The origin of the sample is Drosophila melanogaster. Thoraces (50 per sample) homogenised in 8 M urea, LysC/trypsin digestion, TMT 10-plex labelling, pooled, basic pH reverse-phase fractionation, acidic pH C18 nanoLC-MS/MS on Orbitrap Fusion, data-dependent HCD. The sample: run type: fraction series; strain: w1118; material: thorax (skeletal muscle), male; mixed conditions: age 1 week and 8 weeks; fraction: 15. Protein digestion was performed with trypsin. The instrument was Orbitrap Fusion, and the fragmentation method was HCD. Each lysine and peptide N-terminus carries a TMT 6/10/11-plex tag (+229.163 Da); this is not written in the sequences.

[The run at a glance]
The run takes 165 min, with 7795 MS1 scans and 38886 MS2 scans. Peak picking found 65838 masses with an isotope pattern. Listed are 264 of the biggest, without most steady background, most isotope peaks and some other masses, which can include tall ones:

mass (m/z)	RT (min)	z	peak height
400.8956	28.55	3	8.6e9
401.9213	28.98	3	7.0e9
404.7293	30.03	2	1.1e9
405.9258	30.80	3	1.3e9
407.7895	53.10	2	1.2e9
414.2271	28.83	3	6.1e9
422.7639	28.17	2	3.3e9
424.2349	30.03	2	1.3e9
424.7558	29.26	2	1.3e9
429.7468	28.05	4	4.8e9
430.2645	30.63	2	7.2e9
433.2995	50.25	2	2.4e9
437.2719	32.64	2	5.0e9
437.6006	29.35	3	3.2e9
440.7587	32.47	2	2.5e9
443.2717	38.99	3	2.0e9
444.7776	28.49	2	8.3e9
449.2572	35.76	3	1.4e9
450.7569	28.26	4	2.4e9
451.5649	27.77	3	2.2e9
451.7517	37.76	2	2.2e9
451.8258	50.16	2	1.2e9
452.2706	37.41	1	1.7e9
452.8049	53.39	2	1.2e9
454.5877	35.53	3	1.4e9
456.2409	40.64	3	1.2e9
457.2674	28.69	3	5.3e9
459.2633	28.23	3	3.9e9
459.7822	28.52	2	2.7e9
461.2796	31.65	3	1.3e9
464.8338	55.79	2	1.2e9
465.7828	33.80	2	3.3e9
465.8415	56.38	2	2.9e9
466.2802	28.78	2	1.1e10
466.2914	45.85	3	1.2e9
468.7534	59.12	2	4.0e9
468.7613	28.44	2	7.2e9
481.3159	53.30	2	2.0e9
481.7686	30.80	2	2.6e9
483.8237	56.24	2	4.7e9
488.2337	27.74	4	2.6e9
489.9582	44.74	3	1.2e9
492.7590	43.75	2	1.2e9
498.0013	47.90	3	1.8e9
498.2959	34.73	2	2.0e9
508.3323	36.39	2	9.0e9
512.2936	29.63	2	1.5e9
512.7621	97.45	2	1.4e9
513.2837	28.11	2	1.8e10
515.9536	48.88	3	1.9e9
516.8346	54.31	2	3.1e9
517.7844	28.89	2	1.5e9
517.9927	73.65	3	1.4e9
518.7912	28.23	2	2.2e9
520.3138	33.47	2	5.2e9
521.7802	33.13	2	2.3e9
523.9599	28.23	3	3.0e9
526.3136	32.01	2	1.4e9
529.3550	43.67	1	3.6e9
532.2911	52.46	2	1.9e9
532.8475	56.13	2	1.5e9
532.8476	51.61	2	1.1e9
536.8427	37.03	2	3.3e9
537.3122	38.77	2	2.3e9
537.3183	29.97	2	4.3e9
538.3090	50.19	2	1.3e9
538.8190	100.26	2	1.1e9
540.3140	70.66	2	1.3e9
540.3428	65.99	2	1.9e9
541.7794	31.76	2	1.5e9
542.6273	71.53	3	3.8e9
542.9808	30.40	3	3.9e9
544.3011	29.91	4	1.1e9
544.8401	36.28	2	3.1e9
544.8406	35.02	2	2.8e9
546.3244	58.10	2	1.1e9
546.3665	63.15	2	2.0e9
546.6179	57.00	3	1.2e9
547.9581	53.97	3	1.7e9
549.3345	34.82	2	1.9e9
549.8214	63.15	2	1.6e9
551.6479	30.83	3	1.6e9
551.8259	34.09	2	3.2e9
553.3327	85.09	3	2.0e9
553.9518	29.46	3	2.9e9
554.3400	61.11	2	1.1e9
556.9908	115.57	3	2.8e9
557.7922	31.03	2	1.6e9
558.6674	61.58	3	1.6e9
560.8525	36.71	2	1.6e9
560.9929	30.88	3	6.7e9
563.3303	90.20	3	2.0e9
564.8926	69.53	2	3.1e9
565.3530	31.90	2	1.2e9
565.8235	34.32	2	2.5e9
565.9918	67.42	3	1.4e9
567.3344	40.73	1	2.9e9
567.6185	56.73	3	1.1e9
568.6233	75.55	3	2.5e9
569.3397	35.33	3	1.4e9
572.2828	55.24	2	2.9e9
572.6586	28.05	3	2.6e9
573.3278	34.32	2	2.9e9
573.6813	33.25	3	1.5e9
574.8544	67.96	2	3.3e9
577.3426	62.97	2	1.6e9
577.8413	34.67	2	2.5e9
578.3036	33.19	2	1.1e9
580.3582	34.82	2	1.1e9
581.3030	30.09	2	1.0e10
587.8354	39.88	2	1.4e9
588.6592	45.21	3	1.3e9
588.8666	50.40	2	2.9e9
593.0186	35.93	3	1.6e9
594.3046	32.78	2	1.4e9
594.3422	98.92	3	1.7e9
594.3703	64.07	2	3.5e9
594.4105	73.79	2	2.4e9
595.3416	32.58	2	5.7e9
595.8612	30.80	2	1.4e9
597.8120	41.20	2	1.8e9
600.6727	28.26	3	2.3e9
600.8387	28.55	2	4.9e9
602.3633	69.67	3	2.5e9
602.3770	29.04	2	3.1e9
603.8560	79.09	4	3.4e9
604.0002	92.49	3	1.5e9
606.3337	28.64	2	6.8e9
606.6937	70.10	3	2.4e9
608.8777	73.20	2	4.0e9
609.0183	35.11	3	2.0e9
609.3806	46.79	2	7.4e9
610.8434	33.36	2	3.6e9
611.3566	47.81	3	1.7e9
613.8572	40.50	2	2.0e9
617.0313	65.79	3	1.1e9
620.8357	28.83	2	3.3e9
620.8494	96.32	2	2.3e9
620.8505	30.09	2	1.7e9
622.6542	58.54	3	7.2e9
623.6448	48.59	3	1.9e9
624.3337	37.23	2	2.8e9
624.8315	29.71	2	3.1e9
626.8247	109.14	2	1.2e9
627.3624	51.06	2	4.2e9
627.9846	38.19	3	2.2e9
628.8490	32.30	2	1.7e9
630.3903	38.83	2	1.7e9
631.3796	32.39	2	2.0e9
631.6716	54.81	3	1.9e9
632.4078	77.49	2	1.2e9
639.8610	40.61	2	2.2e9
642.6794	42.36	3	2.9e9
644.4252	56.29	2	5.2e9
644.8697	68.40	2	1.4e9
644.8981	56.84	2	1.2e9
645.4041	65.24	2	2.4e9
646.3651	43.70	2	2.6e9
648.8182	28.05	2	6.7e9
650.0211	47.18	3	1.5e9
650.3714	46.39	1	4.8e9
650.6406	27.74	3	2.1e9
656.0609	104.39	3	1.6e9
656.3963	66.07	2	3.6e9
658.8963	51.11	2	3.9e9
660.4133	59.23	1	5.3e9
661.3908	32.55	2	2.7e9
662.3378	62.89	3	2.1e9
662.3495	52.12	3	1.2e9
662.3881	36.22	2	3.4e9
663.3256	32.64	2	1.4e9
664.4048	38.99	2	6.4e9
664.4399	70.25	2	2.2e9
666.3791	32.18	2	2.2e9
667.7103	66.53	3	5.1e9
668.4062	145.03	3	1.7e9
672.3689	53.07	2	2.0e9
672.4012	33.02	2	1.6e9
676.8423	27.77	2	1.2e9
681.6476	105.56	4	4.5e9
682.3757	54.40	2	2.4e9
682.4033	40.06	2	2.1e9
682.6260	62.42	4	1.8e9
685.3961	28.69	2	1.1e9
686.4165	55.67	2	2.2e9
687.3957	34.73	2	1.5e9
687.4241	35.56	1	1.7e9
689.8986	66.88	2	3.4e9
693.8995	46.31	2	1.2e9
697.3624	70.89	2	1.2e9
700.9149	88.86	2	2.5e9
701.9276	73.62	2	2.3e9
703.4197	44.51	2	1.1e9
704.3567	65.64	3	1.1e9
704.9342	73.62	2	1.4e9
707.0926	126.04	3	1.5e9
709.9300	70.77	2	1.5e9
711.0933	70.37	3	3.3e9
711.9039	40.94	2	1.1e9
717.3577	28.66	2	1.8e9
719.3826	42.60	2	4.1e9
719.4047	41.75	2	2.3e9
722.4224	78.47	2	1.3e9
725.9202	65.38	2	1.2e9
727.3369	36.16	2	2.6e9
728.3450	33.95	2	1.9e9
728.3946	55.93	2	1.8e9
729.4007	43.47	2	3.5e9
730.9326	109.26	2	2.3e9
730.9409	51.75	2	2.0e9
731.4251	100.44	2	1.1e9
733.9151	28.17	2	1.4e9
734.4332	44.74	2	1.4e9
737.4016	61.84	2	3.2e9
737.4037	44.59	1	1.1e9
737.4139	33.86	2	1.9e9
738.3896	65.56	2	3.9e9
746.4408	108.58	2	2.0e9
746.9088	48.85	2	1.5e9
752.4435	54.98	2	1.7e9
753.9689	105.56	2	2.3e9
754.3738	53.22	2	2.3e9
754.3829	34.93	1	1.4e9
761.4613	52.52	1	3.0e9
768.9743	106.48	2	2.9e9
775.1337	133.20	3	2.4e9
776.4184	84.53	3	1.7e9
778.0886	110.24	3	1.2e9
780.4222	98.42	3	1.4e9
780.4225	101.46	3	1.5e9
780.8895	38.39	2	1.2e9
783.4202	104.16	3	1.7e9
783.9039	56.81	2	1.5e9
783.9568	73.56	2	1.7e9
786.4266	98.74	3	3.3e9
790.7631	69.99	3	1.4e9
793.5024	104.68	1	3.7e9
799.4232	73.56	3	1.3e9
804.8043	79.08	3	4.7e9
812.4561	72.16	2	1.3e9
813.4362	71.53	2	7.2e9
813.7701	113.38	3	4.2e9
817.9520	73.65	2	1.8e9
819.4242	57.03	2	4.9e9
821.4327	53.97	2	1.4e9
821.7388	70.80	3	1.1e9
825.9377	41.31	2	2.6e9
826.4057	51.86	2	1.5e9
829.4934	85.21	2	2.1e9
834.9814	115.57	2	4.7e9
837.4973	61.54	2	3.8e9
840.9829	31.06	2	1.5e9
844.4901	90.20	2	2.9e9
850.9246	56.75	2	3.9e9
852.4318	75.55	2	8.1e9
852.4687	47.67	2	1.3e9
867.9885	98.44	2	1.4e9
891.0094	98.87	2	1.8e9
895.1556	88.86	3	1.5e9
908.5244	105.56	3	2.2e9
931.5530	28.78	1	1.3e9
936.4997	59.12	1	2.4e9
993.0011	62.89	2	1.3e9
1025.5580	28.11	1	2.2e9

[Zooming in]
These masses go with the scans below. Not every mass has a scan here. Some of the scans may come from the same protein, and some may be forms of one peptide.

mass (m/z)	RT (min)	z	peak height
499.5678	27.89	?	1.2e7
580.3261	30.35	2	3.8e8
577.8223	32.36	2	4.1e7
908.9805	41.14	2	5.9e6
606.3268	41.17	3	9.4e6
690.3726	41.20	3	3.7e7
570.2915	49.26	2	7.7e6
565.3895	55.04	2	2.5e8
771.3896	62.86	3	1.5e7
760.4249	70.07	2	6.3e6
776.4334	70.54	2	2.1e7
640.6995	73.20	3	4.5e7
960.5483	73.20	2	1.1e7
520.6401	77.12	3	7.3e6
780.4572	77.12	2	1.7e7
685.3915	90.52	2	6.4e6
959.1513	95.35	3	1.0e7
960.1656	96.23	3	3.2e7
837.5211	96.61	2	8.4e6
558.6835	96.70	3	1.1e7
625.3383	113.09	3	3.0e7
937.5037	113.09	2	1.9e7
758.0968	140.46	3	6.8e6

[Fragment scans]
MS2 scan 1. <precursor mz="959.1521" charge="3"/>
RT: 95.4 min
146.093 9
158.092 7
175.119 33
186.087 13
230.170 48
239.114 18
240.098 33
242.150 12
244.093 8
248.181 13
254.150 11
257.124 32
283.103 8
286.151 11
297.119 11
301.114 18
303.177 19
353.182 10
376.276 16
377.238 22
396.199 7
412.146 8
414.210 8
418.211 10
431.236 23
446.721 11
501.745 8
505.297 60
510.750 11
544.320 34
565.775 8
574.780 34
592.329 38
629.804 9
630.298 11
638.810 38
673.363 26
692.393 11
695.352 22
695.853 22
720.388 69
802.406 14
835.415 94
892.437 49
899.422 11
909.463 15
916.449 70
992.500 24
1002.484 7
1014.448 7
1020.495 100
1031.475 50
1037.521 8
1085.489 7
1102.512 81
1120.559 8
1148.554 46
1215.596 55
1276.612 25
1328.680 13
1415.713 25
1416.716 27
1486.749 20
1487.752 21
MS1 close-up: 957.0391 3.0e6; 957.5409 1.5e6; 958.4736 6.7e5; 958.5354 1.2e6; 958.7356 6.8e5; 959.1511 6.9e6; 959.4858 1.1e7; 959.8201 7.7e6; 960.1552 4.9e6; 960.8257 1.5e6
Assigned peaks: y(1)-NH3 (158.092) | y(1) (175.119) | int. GQ (186.087) | intact tag (230.170) | int. QL (242.150) | int. QD (244.093) | int. QQ (257.124) | y(2)-NH3 (286.151) | int. QDG (301.114) | y(2) (303.177) | b(1) (377.238) | y(3)-NH3 (414.210) | y(3) (431.236) | b(2) (505.297) | y(4) (544.320) | b(3) (592.329) | y(5) (673.363) | a(4) (692.393) | b(4) (720.388) | y(6) (802.406) | b(5) (835.415) | b(6) (892.437) | y(7)-NH3 (899.422) | y(7) (916.449) | y(17)(2+) (992.500) | b(7)-H2O (1002.484) | y(8)-NH3 (1014.448) | b(7) (1020.495) | y(8) (1031.475) | y(9)-NH3 (1085.489) | y(9) (1102.512) | a(8) (1120.559) | b(8) (1148.554) | y(10) (1215.596) | b(9) (1276.612) | y(11) (1328.680) | y(12) (1415.713) | y(12) M+1 (1416.716) | y(13) (1486.749) | y(13) M+1 (1487.752)
Hits:
#1 FQSQDGQQQLASLLADNEELQQR - 99%
Source protein: Protein lava lamp (lva, Q8MSS1)

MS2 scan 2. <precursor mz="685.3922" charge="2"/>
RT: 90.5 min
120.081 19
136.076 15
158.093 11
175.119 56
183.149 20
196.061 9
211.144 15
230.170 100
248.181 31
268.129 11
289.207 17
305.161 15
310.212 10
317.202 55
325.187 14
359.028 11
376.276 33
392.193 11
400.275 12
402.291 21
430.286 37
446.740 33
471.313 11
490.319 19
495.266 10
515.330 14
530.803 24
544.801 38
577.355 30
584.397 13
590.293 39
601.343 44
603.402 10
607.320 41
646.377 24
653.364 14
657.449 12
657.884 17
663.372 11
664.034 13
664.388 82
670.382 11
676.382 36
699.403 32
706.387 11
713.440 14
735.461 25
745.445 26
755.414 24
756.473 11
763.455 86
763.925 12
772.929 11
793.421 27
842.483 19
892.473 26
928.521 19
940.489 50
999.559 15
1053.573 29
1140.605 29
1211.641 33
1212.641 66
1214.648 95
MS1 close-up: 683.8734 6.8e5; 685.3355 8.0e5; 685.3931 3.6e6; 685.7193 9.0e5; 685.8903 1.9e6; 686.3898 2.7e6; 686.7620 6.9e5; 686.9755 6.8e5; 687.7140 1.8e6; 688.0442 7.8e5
Assigned peaks: imm(F) (120.081) | y(1)-NH3 (158.093) | y(1) (175.119) | intact tag (230.170) | a(1) (289.207) | y(2)-NH3 (305.161) | b(1) (317.202) | y(3)-NH3 (392.193) | a(2) (402.291) | b(2) (430.286) | b(3) (577.355) | y(5)-NH3 (590.293) | y(5) (607.320) | b(4)-H2O (646.377) | b(4) (664.388) | prec-H2O(2+) (676.382) | y(6) (706.387) | a(5) (735.461) | b(5)-H2O (745.445) | b(5) (763.455) | y(7) (793.421) | y(8) (940.489) | y(9) (1053.573)
Hits:
#1 SIFSVPTSFR - 90%
Source protein: Acyl-CoA synthetase short-chain family member 3, mitochondrial (Dmel\CG6432, Q9VC92)

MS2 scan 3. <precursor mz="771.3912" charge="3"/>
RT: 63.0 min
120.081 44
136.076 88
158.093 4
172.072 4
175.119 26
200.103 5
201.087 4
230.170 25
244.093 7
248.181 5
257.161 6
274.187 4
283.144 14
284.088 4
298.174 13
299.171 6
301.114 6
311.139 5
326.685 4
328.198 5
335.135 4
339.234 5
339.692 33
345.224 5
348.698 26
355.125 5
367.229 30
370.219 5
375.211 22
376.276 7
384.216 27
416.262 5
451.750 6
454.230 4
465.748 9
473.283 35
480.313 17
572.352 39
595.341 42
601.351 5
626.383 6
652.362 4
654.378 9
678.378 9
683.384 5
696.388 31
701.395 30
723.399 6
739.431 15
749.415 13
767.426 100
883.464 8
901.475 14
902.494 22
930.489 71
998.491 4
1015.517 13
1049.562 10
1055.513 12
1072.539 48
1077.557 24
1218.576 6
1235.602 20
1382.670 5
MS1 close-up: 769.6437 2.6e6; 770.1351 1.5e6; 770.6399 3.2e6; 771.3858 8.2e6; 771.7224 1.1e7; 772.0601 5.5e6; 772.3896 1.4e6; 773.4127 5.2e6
Assigned peaks: imm(F) (120.081) | imm(Y) (136.076) | y(1)-NH3 (158.093) | int. GN (172.072) | y(1) (175.119) | int. GAA (200.103) | int. EA (201.087) | intact tag (230.170) | int. NE (244.093) | y(2)-NH3 (257.161) | y(2) (274.187) | int. YF-CO (283.144) | b(3)(2+) (298.174) | int. VGAA (299.171) | int. GNE (301.114) | int. YF (311.139) | y(3)-NH3 (328.198) | int. YGN (335.135) | a(1) (339.234) | b(4)-H2O(2+) (339.692) | y(3) (345.224) | b(4)(2+) (348.698) | b(1) (367.229) | b(5)-H2O(2+) (375.211) | b(5)(2+) (384.216) | y(4) (416.262) | b(6)(2+) (465.748) | y(5) (473.283) | b(2) (480.313) | y(6) (572.352) | b(3) (595.341) | b(4)-H2O (678.378) | y(7)-H2O (683.384) | b(4) (696.388) | y(7) (701.395) | a(5) (739.431) | b(5)-H2O (749.415) | b(5) (767.426) | y(9)-H2O (883.464) | y(9) (901.475) | a(6) (902.494) | b(6) (930.489) | y(10)-NH3 (998.491) | y(10) (1015.517) | a(7) (1049.562) | y(11)-NH3 (1055.513) | y(11) (1072.539) | b(7) (1077.557) | y(12)-NH3 (1218.576) | y(12) (1235.602) | y(13) (1382.670)
Hits:
#1 HIDTAYFYGNEAEVGAAVR - 99%
Source protein: NADP-dependent oxidoreductase domain-containing protein (Ar6, Q9VZK8)

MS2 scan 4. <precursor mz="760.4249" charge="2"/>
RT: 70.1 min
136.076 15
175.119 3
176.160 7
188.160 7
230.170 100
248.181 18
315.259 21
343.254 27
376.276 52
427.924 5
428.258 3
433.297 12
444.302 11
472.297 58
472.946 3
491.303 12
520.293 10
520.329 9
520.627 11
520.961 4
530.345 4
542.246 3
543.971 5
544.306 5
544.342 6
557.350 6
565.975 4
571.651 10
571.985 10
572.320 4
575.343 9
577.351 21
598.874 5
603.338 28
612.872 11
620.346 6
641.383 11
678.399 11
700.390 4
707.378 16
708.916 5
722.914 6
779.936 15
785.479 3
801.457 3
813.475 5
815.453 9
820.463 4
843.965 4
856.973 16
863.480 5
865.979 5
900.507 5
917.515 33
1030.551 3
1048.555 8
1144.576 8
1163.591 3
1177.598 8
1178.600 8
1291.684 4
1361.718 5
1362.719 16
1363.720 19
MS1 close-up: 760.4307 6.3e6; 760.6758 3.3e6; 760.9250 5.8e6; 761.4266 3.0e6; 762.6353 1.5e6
Assigned peaks: intact tag (230.170) | a(1) (315.259) | b(1) (343.254) | y(1) (376.276) | a(2) (444.302) | b(2) (472.297) | y(2) (491.303) | int. PLSED (542.246) | a(3) (575.343) | b(3) (603.338) | y(3) (620.346) | b(4) (700.390) | y(4) (707.378) | a(5) (785.479) | b(5) (813.475) | y(5) (820.463) | b(6) (900.507) | y(6) (917.515) | y(7)-H2O (1030.551) | y(7) (1048.555) | b(8) (1144.576) | y(8) (1177.598) | y(8) M+1 (1178.600)
Hits:
#1 IEMPLSEDK - 99%
Source protein: Nuclear pore complex protein Nup214 (Nup214, Q9W1X4)

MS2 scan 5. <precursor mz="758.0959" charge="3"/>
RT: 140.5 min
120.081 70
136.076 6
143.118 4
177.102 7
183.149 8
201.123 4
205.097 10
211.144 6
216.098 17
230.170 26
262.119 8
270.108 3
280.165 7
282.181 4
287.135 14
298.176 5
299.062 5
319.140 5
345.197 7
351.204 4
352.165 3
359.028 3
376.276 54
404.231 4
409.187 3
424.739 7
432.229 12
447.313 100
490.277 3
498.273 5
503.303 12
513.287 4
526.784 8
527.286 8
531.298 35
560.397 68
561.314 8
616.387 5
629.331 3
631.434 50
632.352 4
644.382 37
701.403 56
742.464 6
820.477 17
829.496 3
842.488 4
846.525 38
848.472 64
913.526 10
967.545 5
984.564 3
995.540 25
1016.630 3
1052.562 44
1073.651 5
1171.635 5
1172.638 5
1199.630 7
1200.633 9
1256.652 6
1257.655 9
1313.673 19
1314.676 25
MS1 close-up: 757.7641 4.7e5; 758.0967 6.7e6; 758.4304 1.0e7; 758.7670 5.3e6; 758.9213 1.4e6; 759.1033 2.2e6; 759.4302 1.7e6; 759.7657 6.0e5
Assigned peaks: imm(F) (120.081) | int. GF-CO (177.102) | int. IS (201.123) | int. GF (205.097) | int. SQ (216.098) | intact tag (230.170) | int. GFG (262.119) | int. SQA (287.135) | int. GFGG (319.140) | b(1) (345.197) | int. GFF (352.165) | y(1) (376.276) | a(2) (404.231) | int. GFFG (409.187) | b(2) (432.229) | y(2) (447.313) | a(3) (503.303) | b(3)-H2O (513.287) | b(3) (531.298) | y(3) (560.397) | a(4) (616.387) | y(4) (631.434) | b(4) (644.382) | b(5) (701.403) | y(5)-NH3 (742.464) | a(6) (820.477) | y(6)-NH3 (829.496) | y(6) (846.525) | b(6) (848.472) | a(7) (967.545) | b(7) (995.540) | y(8) (1016.630) | b(8) (1052.562) | y(9) (1073.651) | a(9) (1171.635) | a(9) M+1 (1172.638) | b(9) (1199.630) | b(9) M+1 (1200.633) | b(10) (1256.652) | b(10) M+1 (1257.655) | b(11) (1313.673) | b(11) M+1 (1314.676)
Hits:
#1 DSVIGFFGFGGISQAIAK - 99%
Source protein: Glyoxylate reductase/hydroxypyruvate reductase (CCG31673, Q9VII9)

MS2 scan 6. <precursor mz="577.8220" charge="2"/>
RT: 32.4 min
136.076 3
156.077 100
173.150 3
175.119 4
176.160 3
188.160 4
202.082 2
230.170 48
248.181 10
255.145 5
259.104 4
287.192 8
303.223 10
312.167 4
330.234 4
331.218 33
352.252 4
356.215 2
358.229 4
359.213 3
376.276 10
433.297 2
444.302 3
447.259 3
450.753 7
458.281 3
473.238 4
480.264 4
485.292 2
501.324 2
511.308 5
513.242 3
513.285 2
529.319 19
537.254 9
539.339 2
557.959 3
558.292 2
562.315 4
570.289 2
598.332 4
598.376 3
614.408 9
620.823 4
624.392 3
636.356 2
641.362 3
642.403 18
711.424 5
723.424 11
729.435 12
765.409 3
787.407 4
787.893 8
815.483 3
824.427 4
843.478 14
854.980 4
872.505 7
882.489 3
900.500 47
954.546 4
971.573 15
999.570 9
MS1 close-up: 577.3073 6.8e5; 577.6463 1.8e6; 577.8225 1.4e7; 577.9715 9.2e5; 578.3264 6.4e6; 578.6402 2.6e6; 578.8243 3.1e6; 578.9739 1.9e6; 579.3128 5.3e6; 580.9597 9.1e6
Assigned peaks: y(1) (156.077) | int. SN (202.082) | intact tag (230.170) | y(2) (255.145) | int. SNG (259.104) | a(1) (303.223) | y(3) (312.167) | b(1) (331.218) | a(3) (501.324) | b(3)-H2O (511.308) | y(5) (513.242) | b(3) (529.319) | int. PTISNG (570.289) | a(4) (614.408) | b(4)-H2O (624.392) | b(4) (642.403) | b(5)-H2O (711.424) | b(5) (729.435) | a(6) (815.483) | y(8) (824.427) | b(6) (843.478) | a(7) (872.505) | b(7)-H2O (882.489) | b(7) (900.500) | a(8) (971.573) | b(8) (999.570)
Hits:
#1 TPTISNGVH - 99%
Source protein: Hydroxymethylglutaryl-CoA synthase (Hmgs, Q7K4Q9)

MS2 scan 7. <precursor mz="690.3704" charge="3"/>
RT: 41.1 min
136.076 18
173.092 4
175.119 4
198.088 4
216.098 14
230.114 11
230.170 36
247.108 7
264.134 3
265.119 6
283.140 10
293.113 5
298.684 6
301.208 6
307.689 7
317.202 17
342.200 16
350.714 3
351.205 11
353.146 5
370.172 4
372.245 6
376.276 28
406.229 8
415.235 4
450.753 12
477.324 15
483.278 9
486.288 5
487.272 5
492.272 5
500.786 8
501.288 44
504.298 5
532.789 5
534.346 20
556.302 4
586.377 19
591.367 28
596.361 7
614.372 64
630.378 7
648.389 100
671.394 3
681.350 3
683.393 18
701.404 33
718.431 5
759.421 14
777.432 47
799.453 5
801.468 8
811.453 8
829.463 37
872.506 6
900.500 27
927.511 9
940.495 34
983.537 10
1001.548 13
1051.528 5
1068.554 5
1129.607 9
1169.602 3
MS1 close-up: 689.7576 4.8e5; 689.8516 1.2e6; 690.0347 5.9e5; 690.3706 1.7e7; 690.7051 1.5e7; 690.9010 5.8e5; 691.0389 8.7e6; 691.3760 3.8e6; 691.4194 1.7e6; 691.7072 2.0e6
Assigned peaks: imm(Y) (136.076) | int. AT (173.092) | int. SQ-H2O (198.088) | int. SQ (216.098) | int. TQ (230.114) | intact tag (230.170) | int. YE-CO (265.119) | int. YE (293.113) | b(1) (317.202) | y(1) (376.276) | y(2) (477.324) | b(3)-H2O (483.278) | b(3) (501.288) | y(3) (534.346) | a(4) (586.377) | y(4) (591.367) | b(4)-H2O (596.361) | b(4) (614.372) | y(5)-H2O (630.378) | y(5) (648.389) | b(5)-H2O (683.393) | b(5) (701.404) | y(6)-H2O (759.421) | y(6) (777.432) | a(6) (801.468) | b(6)-H2O (811.453) | b(6) (829.463) | a(7) (872.506) | b(7) (900.500) | y(7) (940.495) | b(8)-H2O (983.537) | b(8) (1001.548) | y(8)-NH3 (1051.528) | y(8) (1068.554) | b(9) (1129.607) | y(9) (1169.602)
Hits:
#1 SPSISQATQYEGGGTK - 99%
Source protein: Protein sly1 homolog (Slh, Q24179)

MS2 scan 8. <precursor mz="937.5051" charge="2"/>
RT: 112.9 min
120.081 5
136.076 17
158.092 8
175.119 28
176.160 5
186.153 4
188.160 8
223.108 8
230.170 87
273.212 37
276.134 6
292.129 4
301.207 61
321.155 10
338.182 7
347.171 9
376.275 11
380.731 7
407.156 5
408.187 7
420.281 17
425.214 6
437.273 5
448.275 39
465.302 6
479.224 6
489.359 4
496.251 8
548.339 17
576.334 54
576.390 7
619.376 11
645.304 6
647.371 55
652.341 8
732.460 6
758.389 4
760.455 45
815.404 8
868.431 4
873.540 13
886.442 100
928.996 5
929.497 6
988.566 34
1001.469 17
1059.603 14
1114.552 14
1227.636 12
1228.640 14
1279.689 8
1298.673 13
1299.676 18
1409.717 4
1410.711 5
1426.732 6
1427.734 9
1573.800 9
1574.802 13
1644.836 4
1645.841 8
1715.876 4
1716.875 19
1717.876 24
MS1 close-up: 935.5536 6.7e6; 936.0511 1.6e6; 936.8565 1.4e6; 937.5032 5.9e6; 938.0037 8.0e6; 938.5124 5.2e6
Assigned peaks: imm(F) (120.081) | imm(Y) (136.076) | y(1)-NH3 (158.092) | y(1) (175.119) | intact tag (230.170) | a(1) (273.212) | int. FQ (276.134) | int. AYG (292.129) | b(1) (301.207) | y(2)-NH3 (321.155) | y(2) (338.182) | int. FQA (347.171) | int. DAYG (407.156) | y(3)-NH3 (408.187) | a(2) (420.281) | y(3) (425.214) | b(2) (448.275) | y(4)-NH3 (479.224) | y(4) (496.251) | a(3) (548.339) | b(3) (576.334) | a(4) (619.376) | b(4) (647.371) | y(6) (652.341) | a(5) (732.460) | b(5) (760.455) | y(7) (815.404) | y(8)-H2O (868.431) | b(6) (873.540) | y(8) (886.442) | prec-NH3(2+) (928.996) | prec-NH3(2+) M+1 (929.497) | b(7) (988.566) | y(9) (1001.469) | b(8) (1059.603) | y(10) (1114.552) | y(11) (1227.636) | y(11) M+1 (1228.640) | b(10) (1279.689) | y(12) (1298.673) | y(12) M+1 (1299.676) | y(13)-NH3 (1409.717) | y(13)-NH3 M+1 (1410.711) | y(13) (1426.732) | y(13) M+1 (1427.734) | y(14) (1573.800) | y(14) M+1 (1574.802)
Hits:
#1 AFQALIDAYGVASYR - 99%
Source protein: V-type proton ATPase subunit a (Vha100-1, Q9XZ10)

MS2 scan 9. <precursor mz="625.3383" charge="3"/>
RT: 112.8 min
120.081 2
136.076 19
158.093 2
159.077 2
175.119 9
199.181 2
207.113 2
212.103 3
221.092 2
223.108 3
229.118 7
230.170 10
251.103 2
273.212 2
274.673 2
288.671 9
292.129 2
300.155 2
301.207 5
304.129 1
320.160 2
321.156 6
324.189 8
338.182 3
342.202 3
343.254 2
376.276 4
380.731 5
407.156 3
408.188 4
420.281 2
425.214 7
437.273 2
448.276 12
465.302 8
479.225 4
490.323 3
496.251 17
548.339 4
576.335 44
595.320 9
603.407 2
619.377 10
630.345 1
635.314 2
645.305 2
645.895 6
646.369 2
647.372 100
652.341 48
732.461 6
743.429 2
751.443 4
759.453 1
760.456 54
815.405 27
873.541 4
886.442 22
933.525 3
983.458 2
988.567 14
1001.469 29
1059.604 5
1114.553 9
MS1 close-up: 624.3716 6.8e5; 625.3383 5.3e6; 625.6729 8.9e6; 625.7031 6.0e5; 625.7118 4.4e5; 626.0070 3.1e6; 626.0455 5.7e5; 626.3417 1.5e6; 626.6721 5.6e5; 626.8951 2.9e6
Same neutral mass as scan 8, at another charge and at about the same time. Shared peaks include that scan's y(2), y(3), y(4), y(6), y(7), y(8), y(9) and y(10).
Assigned peaks: imm(F) (120.081) | imm(Y) (136.076) | y(1)-NH3 (158.093) | int. AS (159.077) | y(1) (175.119) | int. YG (221.092) | int. SY-CO (223.108) | int. ID (229.118) | intact tag (230.170) | int. SY (251.103) | a(1) (273.212) | int. AYG (292.129) | int. IDA (300.155) | b(1) (301.207) | int. YGV (320.160) | y(2)-NH3 (321.156) | y(2) (338.182) | int. LID (342.202) | int. DAYG (407.156) | y(3)-NH3 (408.188) | a(2) (420.281) | y(3) (425.214) | b(2) (448.276) | y(4)-NH3 (479.225) | y(4) (496.251) | a(3) (548.339) | b(3) (576.335) | y(5) (595.320) | a(4) (619.377) | b(4)-NH3 (630.345) | y(6)-NH3 (635.314) | b(4) (647.372) | y(6) (652.341) | a(5) (732.461) | b(5)-NH3 (743.429) | b(5) (760.456) | y(7) (815.405) | b(6) (873.541) | y(8) (886.442) | y(9)-H2O (983.458) | b(7) (988.567) | y(9) (1001.469) | b(8) (1059.604) | y(10) (1114.553)
Hits:
#1 AFQALIDAYGVASYR - 99%
Source protein: V-type proton ATPase subunit a (Vha100-1, Q9XZ10)

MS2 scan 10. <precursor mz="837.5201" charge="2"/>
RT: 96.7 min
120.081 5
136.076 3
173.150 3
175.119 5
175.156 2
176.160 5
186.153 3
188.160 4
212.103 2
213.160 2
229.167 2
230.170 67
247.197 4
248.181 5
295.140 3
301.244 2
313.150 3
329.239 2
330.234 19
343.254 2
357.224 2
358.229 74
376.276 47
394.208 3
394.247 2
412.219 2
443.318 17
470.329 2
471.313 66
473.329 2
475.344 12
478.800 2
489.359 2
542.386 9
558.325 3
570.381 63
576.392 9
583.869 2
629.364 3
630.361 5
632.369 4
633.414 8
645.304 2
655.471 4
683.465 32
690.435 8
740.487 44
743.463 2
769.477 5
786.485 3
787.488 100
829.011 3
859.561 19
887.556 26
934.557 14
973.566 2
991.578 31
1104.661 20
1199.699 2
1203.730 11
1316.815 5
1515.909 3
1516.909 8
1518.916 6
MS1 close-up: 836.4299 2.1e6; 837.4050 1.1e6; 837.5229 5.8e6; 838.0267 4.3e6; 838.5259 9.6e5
Assigned peaks: imm(F) (120.081) | int. PGG (212.103) | int. IV (213.160) | intact tag (230.170) | int. PGGT (313.150) | a(1) (330.234) | b(1) (358.229) | y(1) (376.276) | y(6)(2+) (394.247) | int. PGGTV (412.219) | a(2) (443.318) | b(2) (471.313) | y(2) (475.344) | a(3) (542.386) | b(3) (570.381) | y(3) (576.392) | y(4) (633.414) | a(4) (655.471) | b(4) (683.465) | y(5) (690.435) | b(5) (740.487) | y(6)-H2O (769.477) | y(6) (787.488) | prec-NH3(2+) (829.011) | a(6) (859.561) | b(6) (887.556) | y(7) (934.557) | y(8)-H2O (973.566) | y(8) (991.578) | y(9) (1104.661) | b(10) (1199.699) | y(10) (1203.730) | y(11) (1316.815)
Hits:
#1 QIVLGFPGGTVK - 99%
Source protein: Nuclear pore complex protein Nup214 (Nup214, Q9W1X4)

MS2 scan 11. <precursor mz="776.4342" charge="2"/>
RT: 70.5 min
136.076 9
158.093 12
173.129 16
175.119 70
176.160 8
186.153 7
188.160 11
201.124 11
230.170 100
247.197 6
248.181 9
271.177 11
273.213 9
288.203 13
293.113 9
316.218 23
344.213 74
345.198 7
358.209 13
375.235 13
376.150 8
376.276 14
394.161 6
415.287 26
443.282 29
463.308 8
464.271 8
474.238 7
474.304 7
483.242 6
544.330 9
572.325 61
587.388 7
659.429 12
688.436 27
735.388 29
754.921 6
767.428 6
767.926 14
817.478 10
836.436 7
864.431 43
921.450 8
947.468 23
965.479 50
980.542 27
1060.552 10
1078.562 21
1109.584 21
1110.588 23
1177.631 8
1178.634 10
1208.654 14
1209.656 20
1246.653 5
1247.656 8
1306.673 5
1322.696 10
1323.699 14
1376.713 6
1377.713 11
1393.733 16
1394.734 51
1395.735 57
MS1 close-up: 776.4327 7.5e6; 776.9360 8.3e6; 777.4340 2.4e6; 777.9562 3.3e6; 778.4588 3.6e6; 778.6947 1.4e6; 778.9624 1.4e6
Assigned peaks: imm(Y) (136.076) | y(1)-NH3 (158.093) | int. SI-CO (173.129) | y(1) (175.119) | int. SI (201.124) | intact tag (230.170) | y(2)-NH3 (271.177) | y(2) (288.203) | int. EY (293.113) | a(1) (316.218) | b(1) (344.213) | y(3)-NH3 (358.209) | y(3) (375.235) | int. YET-H2O (376.150) | int. YET (394.161) | a(2) (415.287) | b(2) (443.282) | y(4) (474.304) | a(3) (544.330) | b(3) (572.325) | y(5) (587.388) | y(6) (688.436) | b(4) (735.388) | prec-H2O(2+) (767.428) | prec-NH3(2+) (767.926) | y(7) (817.478) | a(5) (836.436) | b(5) (864.431) | b(6)-H2O (947.468) | b(6) (965.479) | y(8) (980.542) | b(7)-H2O (1060.552) | b(7) (1078.562) | y(9) (1109.584) | y(9) M+1 (1110.588) | b(8) (1177.631) | b(8) M+1 (1178.634) | y(10) (1208.654) | y(10) M+1 (1209.656) | b(9)-H2O (1246.653) | b(9)-H2O M+1 (1247.656)
Hits:
#1 NVEYETLVSIR - 99%
Source protein: RE50040p (Dmel\CG5510, Q9VCC2)

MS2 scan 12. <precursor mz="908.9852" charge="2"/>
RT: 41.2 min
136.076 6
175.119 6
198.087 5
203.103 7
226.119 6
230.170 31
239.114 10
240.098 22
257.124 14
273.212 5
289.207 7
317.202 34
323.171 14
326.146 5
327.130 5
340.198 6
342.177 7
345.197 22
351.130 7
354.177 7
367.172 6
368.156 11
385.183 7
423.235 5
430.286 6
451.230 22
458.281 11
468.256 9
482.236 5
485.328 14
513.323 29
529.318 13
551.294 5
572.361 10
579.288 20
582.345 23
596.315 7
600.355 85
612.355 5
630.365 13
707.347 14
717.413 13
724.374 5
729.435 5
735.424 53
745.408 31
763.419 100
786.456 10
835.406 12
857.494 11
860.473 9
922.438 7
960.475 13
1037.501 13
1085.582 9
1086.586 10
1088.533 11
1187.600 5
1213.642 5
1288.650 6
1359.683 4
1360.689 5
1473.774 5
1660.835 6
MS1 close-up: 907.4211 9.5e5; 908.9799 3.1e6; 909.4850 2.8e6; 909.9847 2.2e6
Assigned peaks: y(1) (175.119) | int. GAP (226.119) | intact tag (230.170) | a(1) (317.202) | y(3)-NH3 (342.177) | b(1) (345.197) | a(2) (430.286) | b(2) (458.281) | b(3) (529.318) | b(4)-H2O (612.355) | b(4) (630.365) | b(5) (729.435) | b(6) (786.456) | b(7) (857.494) | y(10) (960.475) | y(12) (1088.533) | y(13) (1187.600) | y(14) (1288.650) | y(15) (1359.683) | y(15) M+1 (1360.689)
Hits:
#1 DLATVGAPSASTSAPSR - 99%
Source protein: Protein disabled (Dab, P98081)

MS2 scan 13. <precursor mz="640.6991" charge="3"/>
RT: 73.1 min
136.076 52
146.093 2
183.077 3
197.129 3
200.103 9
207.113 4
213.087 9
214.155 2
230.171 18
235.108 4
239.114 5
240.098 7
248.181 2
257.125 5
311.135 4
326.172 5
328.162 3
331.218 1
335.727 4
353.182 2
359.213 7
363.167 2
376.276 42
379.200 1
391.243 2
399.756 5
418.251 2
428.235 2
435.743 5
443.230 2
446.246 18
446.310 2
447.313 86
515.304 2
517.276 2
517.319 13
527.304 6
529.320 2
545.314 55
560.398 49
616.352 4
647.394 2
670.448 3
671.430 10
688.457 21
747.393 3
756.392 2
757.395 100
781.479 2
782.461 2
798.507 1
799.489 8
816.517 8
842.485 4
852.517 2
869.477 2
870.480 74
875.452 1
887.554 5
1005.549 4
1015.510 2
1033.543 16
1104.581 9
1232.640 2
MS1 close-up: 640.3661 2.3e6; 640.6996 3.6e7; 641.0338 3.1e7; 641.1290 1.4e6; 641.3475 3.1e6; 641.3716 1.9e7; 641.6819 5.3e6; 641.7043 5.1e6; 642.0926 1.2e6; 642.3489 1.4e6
Assigned peaks: imm(Y) (136.076) | int. VP (197.129) | int. AQ (200.103) | int. YA-CO (207.113) | int. PD (213.087) | intact tag (230.171) | int. YA (235.108) | int. QQ (257.125) | int. PDL (326.172) | int. AQQ (328.162) | a(1) (331.218) | b(1) (359.213) | int. YAQ (363.167) | y(1) (376.276) | a(2) (418.251) | b(2)-H2O (428.235) | b(2) (446.246) | y(2) (447.313) | a(3) (517.319) | b(3)-H2O (527.304) | b(3) (545.314) | y(3) (560.398) | y(4)-H2O (670.448) | y(4)-NH3 (671.430) | y(4) (688.457) | b(5) (757.395) | y(5)-NH3 (799.489) | y(5) (816.517) | a(6) (842.485) | b(6) (870.480) | y(6) (887.554) | a(7) (1005.549) | b(7) (1033.543) | b(8) (1104.581) | b(9) (1232.640)
Hits:
#1 ESVPDLYAQQLAK - 99%
Source protein: Probable 2-oxoadipate dehydrogenase complex component E1 homolog (Oadh, Q9VA02)
Likely co-fragmented peptide: ALDSMQASLEAEAK (3+), giving b(3) (529.320) | b(4) (616.352) | y(4) (647.394) | b(5) (747.393) | b(6) (875.452)

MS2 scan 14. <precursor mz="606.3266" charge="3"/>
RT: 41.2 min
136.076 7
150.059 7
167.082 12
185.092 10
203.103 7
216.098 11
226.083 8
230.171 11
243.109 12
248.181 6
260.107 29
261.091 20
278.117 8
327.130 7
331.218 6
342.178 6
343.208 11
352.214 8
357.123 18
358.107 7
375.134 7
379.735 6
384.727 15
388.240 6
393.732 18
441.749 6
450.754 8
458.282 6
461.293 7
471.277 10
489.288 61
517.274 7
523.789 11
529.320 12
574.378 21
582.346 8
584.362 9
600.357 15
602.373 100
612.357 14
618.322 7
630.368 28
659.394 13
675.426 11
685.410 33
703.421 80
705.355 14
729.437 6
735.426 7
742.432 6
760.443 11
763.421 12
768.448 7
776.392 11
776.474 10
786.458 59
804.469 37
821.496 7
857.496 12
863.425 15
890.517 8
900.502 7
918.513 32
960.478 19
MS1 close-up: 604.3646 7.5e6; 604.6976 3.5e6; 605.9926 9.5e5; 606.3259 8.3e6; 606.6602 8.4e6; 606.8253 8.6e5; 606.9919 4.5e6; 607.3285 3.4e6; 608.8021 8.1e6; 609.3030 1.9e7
The same neutral mass as scan 12, at another charge and at about the same time. Shared peaks include scan 12's b(2), b(3), b(4), b(5), b(6), b(7) and y(10).
Assigned peaks: intact tag (230.171) | y(3)-NH3 (342.178) | b(2) (458.282) | y(5) (517.274) | b(3) (529.320) | a(4) (602.373) | b(4)-H2O (612.357) | y(6) (618.322) | b(4) (630.368) | y(7) (705.355) | b(5) (729.437) | b(6)-H2O (768.448) | y(8) (776.392) | b(6) (786.458) | b(7) (857.496) | y(9) (863.425) | y(10) (960.478)
Hits:
#1 DLATVGAPSASTSAPSR - 99%
Source protein: Protein disabled (Dab, P98081)

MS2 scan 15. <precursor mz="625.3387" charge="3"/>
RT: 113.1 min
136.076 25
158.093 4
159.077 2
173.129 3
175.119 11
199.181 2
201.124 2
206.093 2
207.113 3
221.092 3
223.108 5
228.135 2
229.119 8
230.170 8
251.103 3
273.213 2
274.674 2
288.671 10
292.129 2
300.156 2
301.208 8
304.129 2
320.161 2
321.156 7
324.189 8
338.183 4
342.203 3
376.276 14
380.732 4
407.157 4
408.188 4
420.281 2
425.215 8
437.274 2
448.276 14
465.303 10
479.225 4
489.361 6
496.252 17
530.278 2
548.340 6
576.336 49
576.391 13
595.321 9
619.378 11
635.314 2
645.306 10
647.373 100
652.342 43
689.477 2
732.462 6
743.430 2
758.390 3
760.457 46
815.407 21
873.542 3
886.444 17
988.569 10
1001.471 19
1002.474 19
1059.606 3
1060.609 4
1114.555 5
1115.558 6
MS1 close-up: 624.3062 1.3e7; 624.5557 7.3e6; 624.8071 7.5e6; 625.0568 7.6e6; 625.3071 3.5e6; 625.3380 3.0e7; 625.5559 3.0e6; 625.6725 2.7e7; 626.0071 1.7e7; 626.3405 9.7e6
Same precursor as scan 9 and at about the same time. The peaks in common include that scan's y(3), y(4), y(5), y(6), y(7), y(8), y(9) and y(10).
Assigned peaks: imm(Y) (136.076) | y(1)-NH3 (158.093) | int. AS (159.077) | y(1) (175.119) | int. ID-CO (201.124) | int. YG (221.092) | int. SY-CO (223.108) | int. GVA (228.135) | int. ID (229.119) | intact tag (230.170) | int. SY (251.103) | a(1) (273.213) | int. AYG (292.129) | int. IDA (300.156) | b(1) (301.208) | int. YGV (320.161) | y(2)-NH3 (321.156) | y(2) (338.183) | int. LID (342.203) | int. DAYG (407.157) | y(3)-NH3 (408.188) | a(2) (420.281) | y(3) (425.215) | b(2) (448.276) | y(4)-NH3 (479.225) | y(4) (496.252) | a(3) (548.340) | b(3) (576.336) | y(5) (595.321) | a(4) (619.378) | y(6)-NH3 (635.314) | b(4) (647.373) | y(6) (652.342) | a(5) (732.462) | b(5)-NH3 (743.430) | b(5) (760.457) | y(7) (815.407) | b(6) (873.542) | y(8) (886.444) | b(7) (988.569) | y(9) (1001.471) | y(9) M+1 (1002.474) | b(8) (1059.606) | b(8) M+1 (1060.609) | y(10) (1114.555) | y(10) M+1 (1115.558)
Hits:
#1 AFQALIDAYGVASYR - 99%
Source protein: V-type proton ATPase subunit a (Vha100-1, Q9XZ10)

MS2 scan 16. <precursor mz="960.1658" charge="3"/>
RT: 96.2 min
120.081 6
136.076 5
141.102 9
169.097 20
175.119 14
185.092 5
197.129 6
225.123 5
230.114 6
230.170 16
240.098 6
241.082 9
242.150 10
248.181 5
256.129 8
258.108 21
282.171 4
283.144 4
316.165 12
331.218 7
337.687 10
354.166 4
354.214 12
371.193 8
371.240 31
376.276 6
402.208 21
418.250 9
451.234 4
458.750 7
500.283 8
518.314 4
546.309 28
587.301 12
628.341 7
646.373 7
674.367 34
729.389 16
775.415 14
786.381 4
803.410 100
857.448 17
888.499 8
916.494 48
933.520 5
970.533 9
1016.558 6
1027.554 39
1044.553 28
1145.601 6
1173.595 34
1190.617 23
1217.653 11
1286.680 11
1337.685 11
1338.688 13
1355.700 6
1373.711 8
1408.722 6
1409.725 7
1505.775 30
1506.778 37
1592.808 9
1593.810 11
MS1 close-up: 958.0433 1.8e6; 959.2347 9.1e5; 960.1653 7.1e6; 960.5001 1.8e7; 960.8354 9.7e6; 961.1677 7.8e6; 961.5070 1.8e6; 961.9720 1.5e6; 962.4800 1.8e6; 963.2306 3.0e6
Assigned peaks: imm(F) (120.081) | imm(Y) (136.076) | int. PA-CO (141.102) | int. PA (169.097) | y(1) (175.119) | int. SP (185.092) | int. PV (197.129) | int. QT (230.114) | intact tag (230.170) | int. QE-H2O (240.098) | int. LQ (242.150) | int. SPA (256.129) | int. QE (258.108) | int. PAF (316.165) | b(1) (331.218) | y(3)-NH3 (354.214) | int. QEL (371.193) | y(3) (371.240) | b(2) (418.250) | y(4) (500.283) | a(3) (518.314) | b(3) (546.309) | y(10)-NH3(2+) (587.301) | y(5) (628.341) | a(4) (646.373) | b(4) (674.367) | y(6) (729.389) | a(5) (775.415) | b(5)-NH3 (786.381) | b(5) (803.410) | y(7) (857.448) | a(6) (888.499) | b(6) (916.494) | y(8) (970.533) | a(7) (1016.558) | y(9) (1027.554) | b(7) (1044.553) | a(8) (1145.601) | b(8) (1173.595) | y(10) (1190.617) | b(9) (1286.680) | y(11) (1337.685) | y(11) M+1 (1338.688) | b(10)-H2O (1355.700) | b(10) (1373.711) | y(12) (1408.722) | y(12) M+1 (1409.725) | y(13) (1505.775) | y(13) M+1 (1506.778) | y(14) (1592.808) | y(14) M+1 (1593.810)
Hits:
#1 TSQQELQELSPAFYGLQTQEPVR - 99%
Source protein: Probable 2-oxoadipate dehydrogenase complex component E1 homolog (Oadh, Q9VA02)

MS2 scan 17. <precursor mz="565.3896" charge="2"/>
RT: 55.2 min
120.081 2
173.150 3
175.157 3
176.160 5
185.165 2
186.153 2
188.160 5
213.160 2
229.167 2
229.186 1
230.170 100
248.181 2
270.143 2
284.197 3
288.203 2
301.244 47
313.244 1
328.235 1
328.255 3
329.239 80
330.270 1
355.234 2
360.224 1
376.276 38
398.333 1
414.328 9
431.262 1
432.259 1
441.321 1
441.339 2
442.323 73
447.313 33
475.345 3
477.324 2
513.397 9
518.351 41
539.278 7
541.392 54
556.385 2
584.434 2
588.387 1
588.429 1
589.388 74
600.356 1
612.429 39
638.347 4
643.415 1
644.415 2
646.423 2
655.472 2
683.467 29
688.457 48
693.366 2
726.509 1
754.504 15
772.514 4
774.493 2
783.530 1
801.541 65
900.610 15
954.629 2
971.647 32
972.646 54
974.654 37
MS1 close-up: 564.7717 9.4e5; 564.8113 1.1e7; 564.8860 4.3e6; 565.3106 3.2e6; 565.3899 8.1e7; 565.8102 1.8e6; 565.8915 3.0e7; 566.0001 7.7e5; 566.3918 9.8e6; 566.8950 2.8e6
Assigned peaks: int. LV-CO (185.165) | int. LV (213.160) | intact tag (230.170) | int. LVA (284.197) | a(1) (301.244) | b(1) (329.239) | int. LVAA (355.234) | y(1) (376.276) | a(2) (414.328) | b(2) (442.323) | y(2) (447.313) | a(3) (513.397) | y(3) (518.351) | b(3) (541.392) | prec-H2O(2+) (556.385) | a(4) (584.434) | y(4) (589.388) | b(4) (612.429) | a(5) (655.472) | b(5) (683.467) | y(5) (688.457) | a(6) (726.509) | b(6) (754.504) | y(6) (801.541)
Hits:
#1 VLVAAAK - 99%
Source protein: V-type proton ATPase subunit a (Vha100-1, Q9XZ10)

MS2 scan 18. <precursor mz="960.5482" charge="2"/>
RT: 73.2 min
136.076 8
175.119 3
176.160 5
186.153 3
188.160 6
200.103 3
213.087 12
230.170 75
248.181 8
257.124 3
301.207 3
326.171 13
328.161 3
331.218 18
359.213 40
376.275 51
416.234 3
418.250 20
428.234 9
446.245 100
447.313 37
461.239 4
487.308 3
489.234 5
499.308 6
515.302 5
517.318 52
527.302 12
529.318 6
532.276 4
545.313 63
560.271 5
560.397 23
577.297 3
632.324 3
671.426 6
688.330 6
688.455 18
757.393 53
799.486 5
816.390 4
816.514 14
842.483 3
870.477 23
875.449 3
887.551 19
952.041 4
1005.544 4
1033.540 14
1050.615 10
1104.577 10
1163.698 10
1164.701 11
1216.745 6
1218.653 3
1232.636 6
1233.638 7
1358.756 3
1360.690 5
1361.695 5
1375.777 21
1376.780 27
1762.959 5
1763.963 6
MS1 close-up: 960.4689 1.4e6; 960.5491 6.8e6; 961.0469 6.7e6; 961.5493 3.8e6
Same neutral mass as scan 13, in a different charge state and at about the same time. Shared peaks include that scan's b(8), b(9), y(1), y(2), y(3), y(4), y(5) and y(6).
Assigned peaks: imm(Y) (136.076) | int. AQ (200.103) | int. PD (213.087) | intact tag (230.170) | int. QQ (257.124) | int. PDL (326.171) | int. AQQ (328.161) | a(1) (331.218) | b(1) (359.213) | y(1) (376.275) | a(2) (418.250) | b(2)-H2O (428.234) | b(2) (446.245) | y(2) (447.313) | int. PDLY (489.234) | a(3) (517.318) | b(3)-H2O (527.302) | b(3) (545.313) | int. PDLYA (560.271) | y(3) (560.397) | y(4)-NH3 (671.426) | int. PDLYAQ (688.330) | y(4) (688.455) | b(5) (757.393) | y(5)-NH3 (799.486) | y(5) (816.514) | a(6) (842.483) | b(6) (870.477) | y(6) (887.551) | a(7) (1005.544) | b(7) (1033.540) | y(7) (1050.615) | b(8) (1104.577) | y(8) (1163.698) | y(8) M+1 (1164.701) | b(9) (1232.636) | b(9) M+1 (1233.638) | y(10)-NH3 (1358.756) | b(10) (1360.690) | b(10) M+1 (1361.695) | y(10) (1375.777) | y(10) M+1 (1376.780)
Hits:
#1 ESVPDLYAQQLAK - 99%
Source protein: Probable 2-oxoadipate dehydrogenase complex component E1 homolog (Oadh, Q9VA02)

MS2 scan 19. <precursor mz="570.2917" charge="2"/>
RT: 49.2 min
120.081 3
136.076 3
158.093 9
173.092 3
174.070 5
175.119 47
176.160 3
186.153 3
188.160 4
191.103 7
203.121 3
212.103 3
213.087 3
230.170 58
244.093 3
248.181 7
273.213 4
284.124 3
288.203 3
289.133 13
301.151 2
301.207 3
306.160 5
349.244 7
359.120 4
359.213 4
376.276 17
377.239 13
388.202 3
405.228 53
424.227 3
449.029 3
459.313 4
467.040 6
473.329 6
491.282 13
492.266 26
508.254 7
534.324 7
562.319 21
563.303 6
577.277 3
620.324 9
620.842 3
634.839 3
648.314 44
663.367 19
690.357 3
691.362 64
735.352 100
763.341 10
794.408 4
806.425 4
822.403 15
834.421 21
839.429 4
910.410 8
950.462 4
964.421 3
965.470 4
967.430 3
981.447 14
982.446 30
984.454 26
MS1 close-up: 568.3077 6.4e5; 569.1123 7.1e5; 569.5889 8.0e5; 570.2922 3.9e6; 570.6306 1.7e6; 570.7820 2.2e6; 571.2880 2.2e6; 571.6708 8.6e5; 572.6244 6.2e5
Assigned peaks: imm(F) (120.081) | y(1)-NH3 (158.093) | y(1) (175.119) | intact tag (230.170) | int. DAG (244.093) | y(2)-NH3 (289.133) | y(2) (306.160) | a(1) (349.244) | int. DAGD (359.120) | b(1) (377.239) | y(3)-NH3 (388.202) | y(3) (405.228) | b(2) (492.266) | b(3) (563.303) | y(5) (577.277) | b(4) (620.324) | y(6) (648.314) | b(5) (735.352) | y(7) (763.341) | a(6) (806.425) | b(6) (834.421)
Hits:
#1 FDAGDVMR - 99%
Source protein: LD12115p (Dmel\CG7289, Q9VQ60)

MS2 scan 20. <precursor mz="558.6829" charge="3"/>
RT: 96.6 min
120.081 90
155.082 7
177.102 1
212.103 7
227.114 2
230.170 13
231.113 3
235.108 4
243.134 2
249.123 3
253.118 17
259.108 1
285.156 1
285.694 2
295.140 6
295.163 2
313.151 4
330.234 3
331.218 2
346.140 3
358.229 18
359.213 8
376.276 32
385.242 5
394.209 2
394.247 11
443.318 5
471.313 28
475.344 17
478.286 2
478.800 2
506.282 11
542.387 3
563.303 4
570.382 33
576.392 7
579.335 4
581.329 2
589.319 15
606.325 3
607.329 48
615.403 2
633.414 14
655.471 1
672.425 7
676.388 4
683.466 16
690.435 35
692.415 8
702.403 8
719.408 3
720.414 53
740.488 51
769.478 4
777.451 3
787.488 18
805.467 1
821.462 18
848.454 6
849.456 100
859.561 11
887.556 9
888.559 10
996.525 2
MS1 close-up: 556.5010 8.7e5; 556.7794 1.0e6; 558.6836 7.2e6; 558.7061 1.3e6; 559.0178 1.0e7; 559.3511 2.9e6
Same neutral mass as scan 10, at another charge and at about the same time. Shared peaks include that scan's b(6), y(1), y(2), y(3), y(4), y(5), y(6) and y(6)(2+).
Assigned peaks: imm(F) (120.081) | int. PG (155.082) | int. PGG (212.103) | intact tag (230.170) | int. PGGT (313.151) | a(1) (330.234) | b(1) (358.229) | y(1) (376.276) | y(6)-H2O(2+) (385.242) | y(6)(2+) (394.247) | a(2) (443.318) | b(2) (471.313) | y(2) (475.344) | a(3) (542.387) | b(3) (570.382) | y(3) (576.392) | y(4)-H2O (615.403) | y(4) (633.414) | a(4) (655.471) | y(5)-H2O (672.425) | b(4) (683.466) | y(5) (690.435) | b(5) (740.488) | y(6)-H2O (769.478) | y(6) (787.488) | a(6) (859.561) | b(6) (887.556) | b(6) M+1 (888.559)
Hits:
#1 QIVLGFPGGTVK - 99%
Source protein: Nuclear pore complex protein Nup214 (Nup214, Q9W1X4)

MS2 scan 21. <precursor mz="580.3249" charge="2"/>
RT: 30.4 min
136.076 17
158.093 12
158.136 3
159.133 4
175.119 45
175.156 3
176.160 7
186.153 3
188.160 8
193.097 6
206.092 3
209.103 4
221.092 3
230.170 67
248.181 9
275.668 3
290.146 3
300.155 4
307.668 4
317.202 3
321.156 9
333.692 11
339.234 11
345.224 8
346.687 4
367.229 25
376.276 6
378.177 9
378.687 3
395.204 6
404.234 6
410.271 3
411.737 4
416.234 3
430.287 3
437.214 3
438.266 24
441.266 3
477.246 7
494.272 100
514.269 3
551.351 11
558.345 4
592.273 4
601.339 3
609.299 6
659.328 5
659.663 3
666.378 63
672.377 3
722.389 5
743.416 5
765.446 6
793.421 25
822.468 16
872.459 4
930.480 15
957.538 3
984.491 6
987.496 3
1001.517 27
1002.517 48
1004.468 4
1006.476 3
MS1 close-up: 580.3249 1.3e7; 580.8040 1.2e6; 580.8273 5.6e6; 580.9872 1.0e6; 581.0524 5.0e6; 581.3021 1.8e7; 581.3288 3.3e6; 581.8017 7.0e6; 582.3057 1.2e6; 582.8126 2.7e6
Assigned peaks: imm(Y) (136.076) | y(1)-NH3 (158.093) | y(1) (175.119) | int. GY-CO (193.097) | int. GY (221.092) | intact tag (230.170) | int. AID (300.155) | y(2)-NH3 (321.156) | b(4)(2+) (333.692) | a(1) (339.234) | b(1) (367.229) | y(3)-NH3 (378.177) | y(3) (395.204) | a(2) (410.271) | b(6)(2+) (411.737) | b(2) (438.266) | y(4)-NH3 (477.246) | y(4) (494.272) | b(3) (551.351) | y(5)-NH3 (592.273) | y(5) (609.299) | b(4) (666.378) | y(6) (722.389) | b(5) (765.446) | y(7) (793.421) | b(6) (822.468)
Hits:
#1 HAIDVGYR - 50%
#2 HALDVGYR - 50%
I/L variants: identical fragment masses.
Source protein: NADP-dependent oxidoreductase domain-containing protein (Ar6, Q9VZK8)
Likely co-fragmented peptide: ELEAAEDR (2+), giving y(2) (290.146) | b(3) (601.339) | b(4) (672.377) | b(5) (743.416) | b(6) (872.459)

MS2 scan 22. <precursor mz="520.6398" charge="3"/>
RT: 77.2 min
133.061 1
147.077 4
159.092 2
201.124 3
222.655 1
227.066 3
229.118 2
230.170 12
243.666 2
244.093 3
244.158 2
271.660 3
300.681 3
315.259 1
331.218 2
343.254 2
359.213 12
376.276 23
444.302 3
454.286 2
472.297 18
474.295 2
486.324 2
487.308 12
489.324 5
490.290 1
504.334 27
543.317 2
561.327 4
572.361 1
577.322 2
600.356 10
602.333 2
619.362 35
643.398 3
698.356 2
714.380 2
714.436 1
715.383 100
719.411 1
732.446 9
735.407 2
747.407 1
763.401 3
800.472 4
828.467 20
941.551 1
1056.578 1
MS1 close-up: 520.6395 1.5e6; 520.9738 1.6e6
Assigned peaks: int. DL-CO (201.124) | int. DL (229.118) | intact tag (230.170) | int. QD (244.093) | y(2)-NH3(2+) (244.158) | a(1) (331.218) | b(1) (359.213) | y(1) (376.276) | a(2) (444.302) | b(2)-H2O (454.286) | b(2) (472.297) | y(2)-H2O (486.324) | y(2)-NH3 (487.308) | y(2) (504.334) | a(3) (572.361) | b(3) (600.356) | y(3)-NH3 (602.333) | y(3) (619.362) | b(4)-NH3 (698.356) | y(4)-H2O (714.436) | b(4) (715.383) | y(4) (732.446) | a(5) (800.472) | b(5) (828.467) | b(6) (941.551) | b(7) (1056.578)
Hits:
#1 EIQDLLDQK - 99%
Source protein: GH02741p2 (Dmel\CG42379, B7YZN6)

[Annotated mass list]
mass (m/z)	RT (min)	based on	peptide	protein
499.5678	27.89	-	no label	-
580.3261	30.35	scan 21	HAIDVGYR (I or L uncertain)	Ar6
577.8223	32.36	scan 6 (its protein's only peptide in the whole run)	TPTISNGVH	Hmgs (rests on one peptide)
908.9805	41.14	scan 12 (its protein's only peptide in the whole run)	DLATVGAPSASTSAPSR	Dab (rests on one peptide)
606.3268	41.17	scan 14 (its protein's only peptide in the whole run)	DLATVGAPSASTSAPSR	Dab (rests on one peptide)
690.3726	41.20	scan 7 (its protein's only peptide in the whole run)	SPSISQATQYEGGGTK	Slh (rests on one peptide)
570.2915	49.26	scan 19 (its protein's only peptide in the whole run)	FDAGDVMR	LD12115p (Q9VQ60) (rests on one peptide)
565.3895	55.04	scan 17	VLVAAAK	Vha100-1
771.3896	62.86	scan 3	HIDTAYFYGNEAEVGAAVR	Ar6
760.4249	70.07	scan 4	IEMPLSEDK	Nup214
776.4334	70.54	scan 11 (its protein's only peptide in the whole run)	NVEYETLVSIR	RE50040p (Q9VCC2) (rests on one peptide)
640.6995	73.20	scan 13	ESVPDLYAQQLAK	Oadh
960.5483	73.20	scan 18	ESVPDLYAQQLAK	Oadh
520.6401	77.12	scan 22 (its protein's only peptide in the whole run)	EIQDLLDQK	GH02741p2 (B7YZN6) (rests on one peptide)
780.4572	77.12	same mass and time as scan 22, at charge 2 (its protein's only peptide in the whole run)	EIQDLLDQK	GH02741p2 (B7YZN6) (rests on one peptide)
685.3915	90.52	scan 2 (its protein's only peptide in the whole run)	SIFSVPTSFR	Acyl-CoA synthetase short-chain family member 3, mitochondrial (Q9VC92) (rests on one peptide)
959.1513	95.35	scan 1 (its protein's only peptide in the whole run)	FQSQDGQQQLASLLADNEELQQR	lva (rests on one peptide)
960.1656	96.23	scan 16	TSQQELQELSPAFYGLQTQEPVR	Oadh
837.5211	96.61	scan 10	QIVLGFPGGTVK	Nup214
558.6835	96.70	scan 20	QIVLGFPGGTVK	Nup214
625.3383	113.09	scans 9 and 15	AFQALIDAYGVASYR	Vha100-1
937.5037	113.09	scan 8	AFQALIDAYGVASYR	Vha100-1
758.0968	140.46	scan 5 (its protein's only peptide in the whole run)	DSVIGFFGFGGISQAIAK	Glyoxylate reductase/hydroxypyruvate reductase (Q9VII9) (rests on one peptide)

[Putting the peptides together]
- Scans 3 and 21: 2 peptides of NADP-dependent oxidoreductase domain-containing protein (Ar6, Q9VZK8). These scans cover residues 38-64 of its 320 residues.
- Scans 4, 10 and 20: 2 peptides of Nuclear pore complex protein Nup214 (Nup214, Q9W1X4). These scans cover residues 194-205 and 333-341 of its 1711 residues.
- Scans 8, 9, 15 and 17: 2 peptides of V-type proton ATPase subunit a (Vha100-1, Q9XZ10). These scans cover residues 307-313 and 398-412 of its 855 residues.
- Scans 13, 16 and 18: 2 peptides of Probable 2-oxoadipate dehydrogenase complex component E1 homolog (Oadh, Q9VA02). These scans cover residues 80-102 and 456-468 of its 919 residues.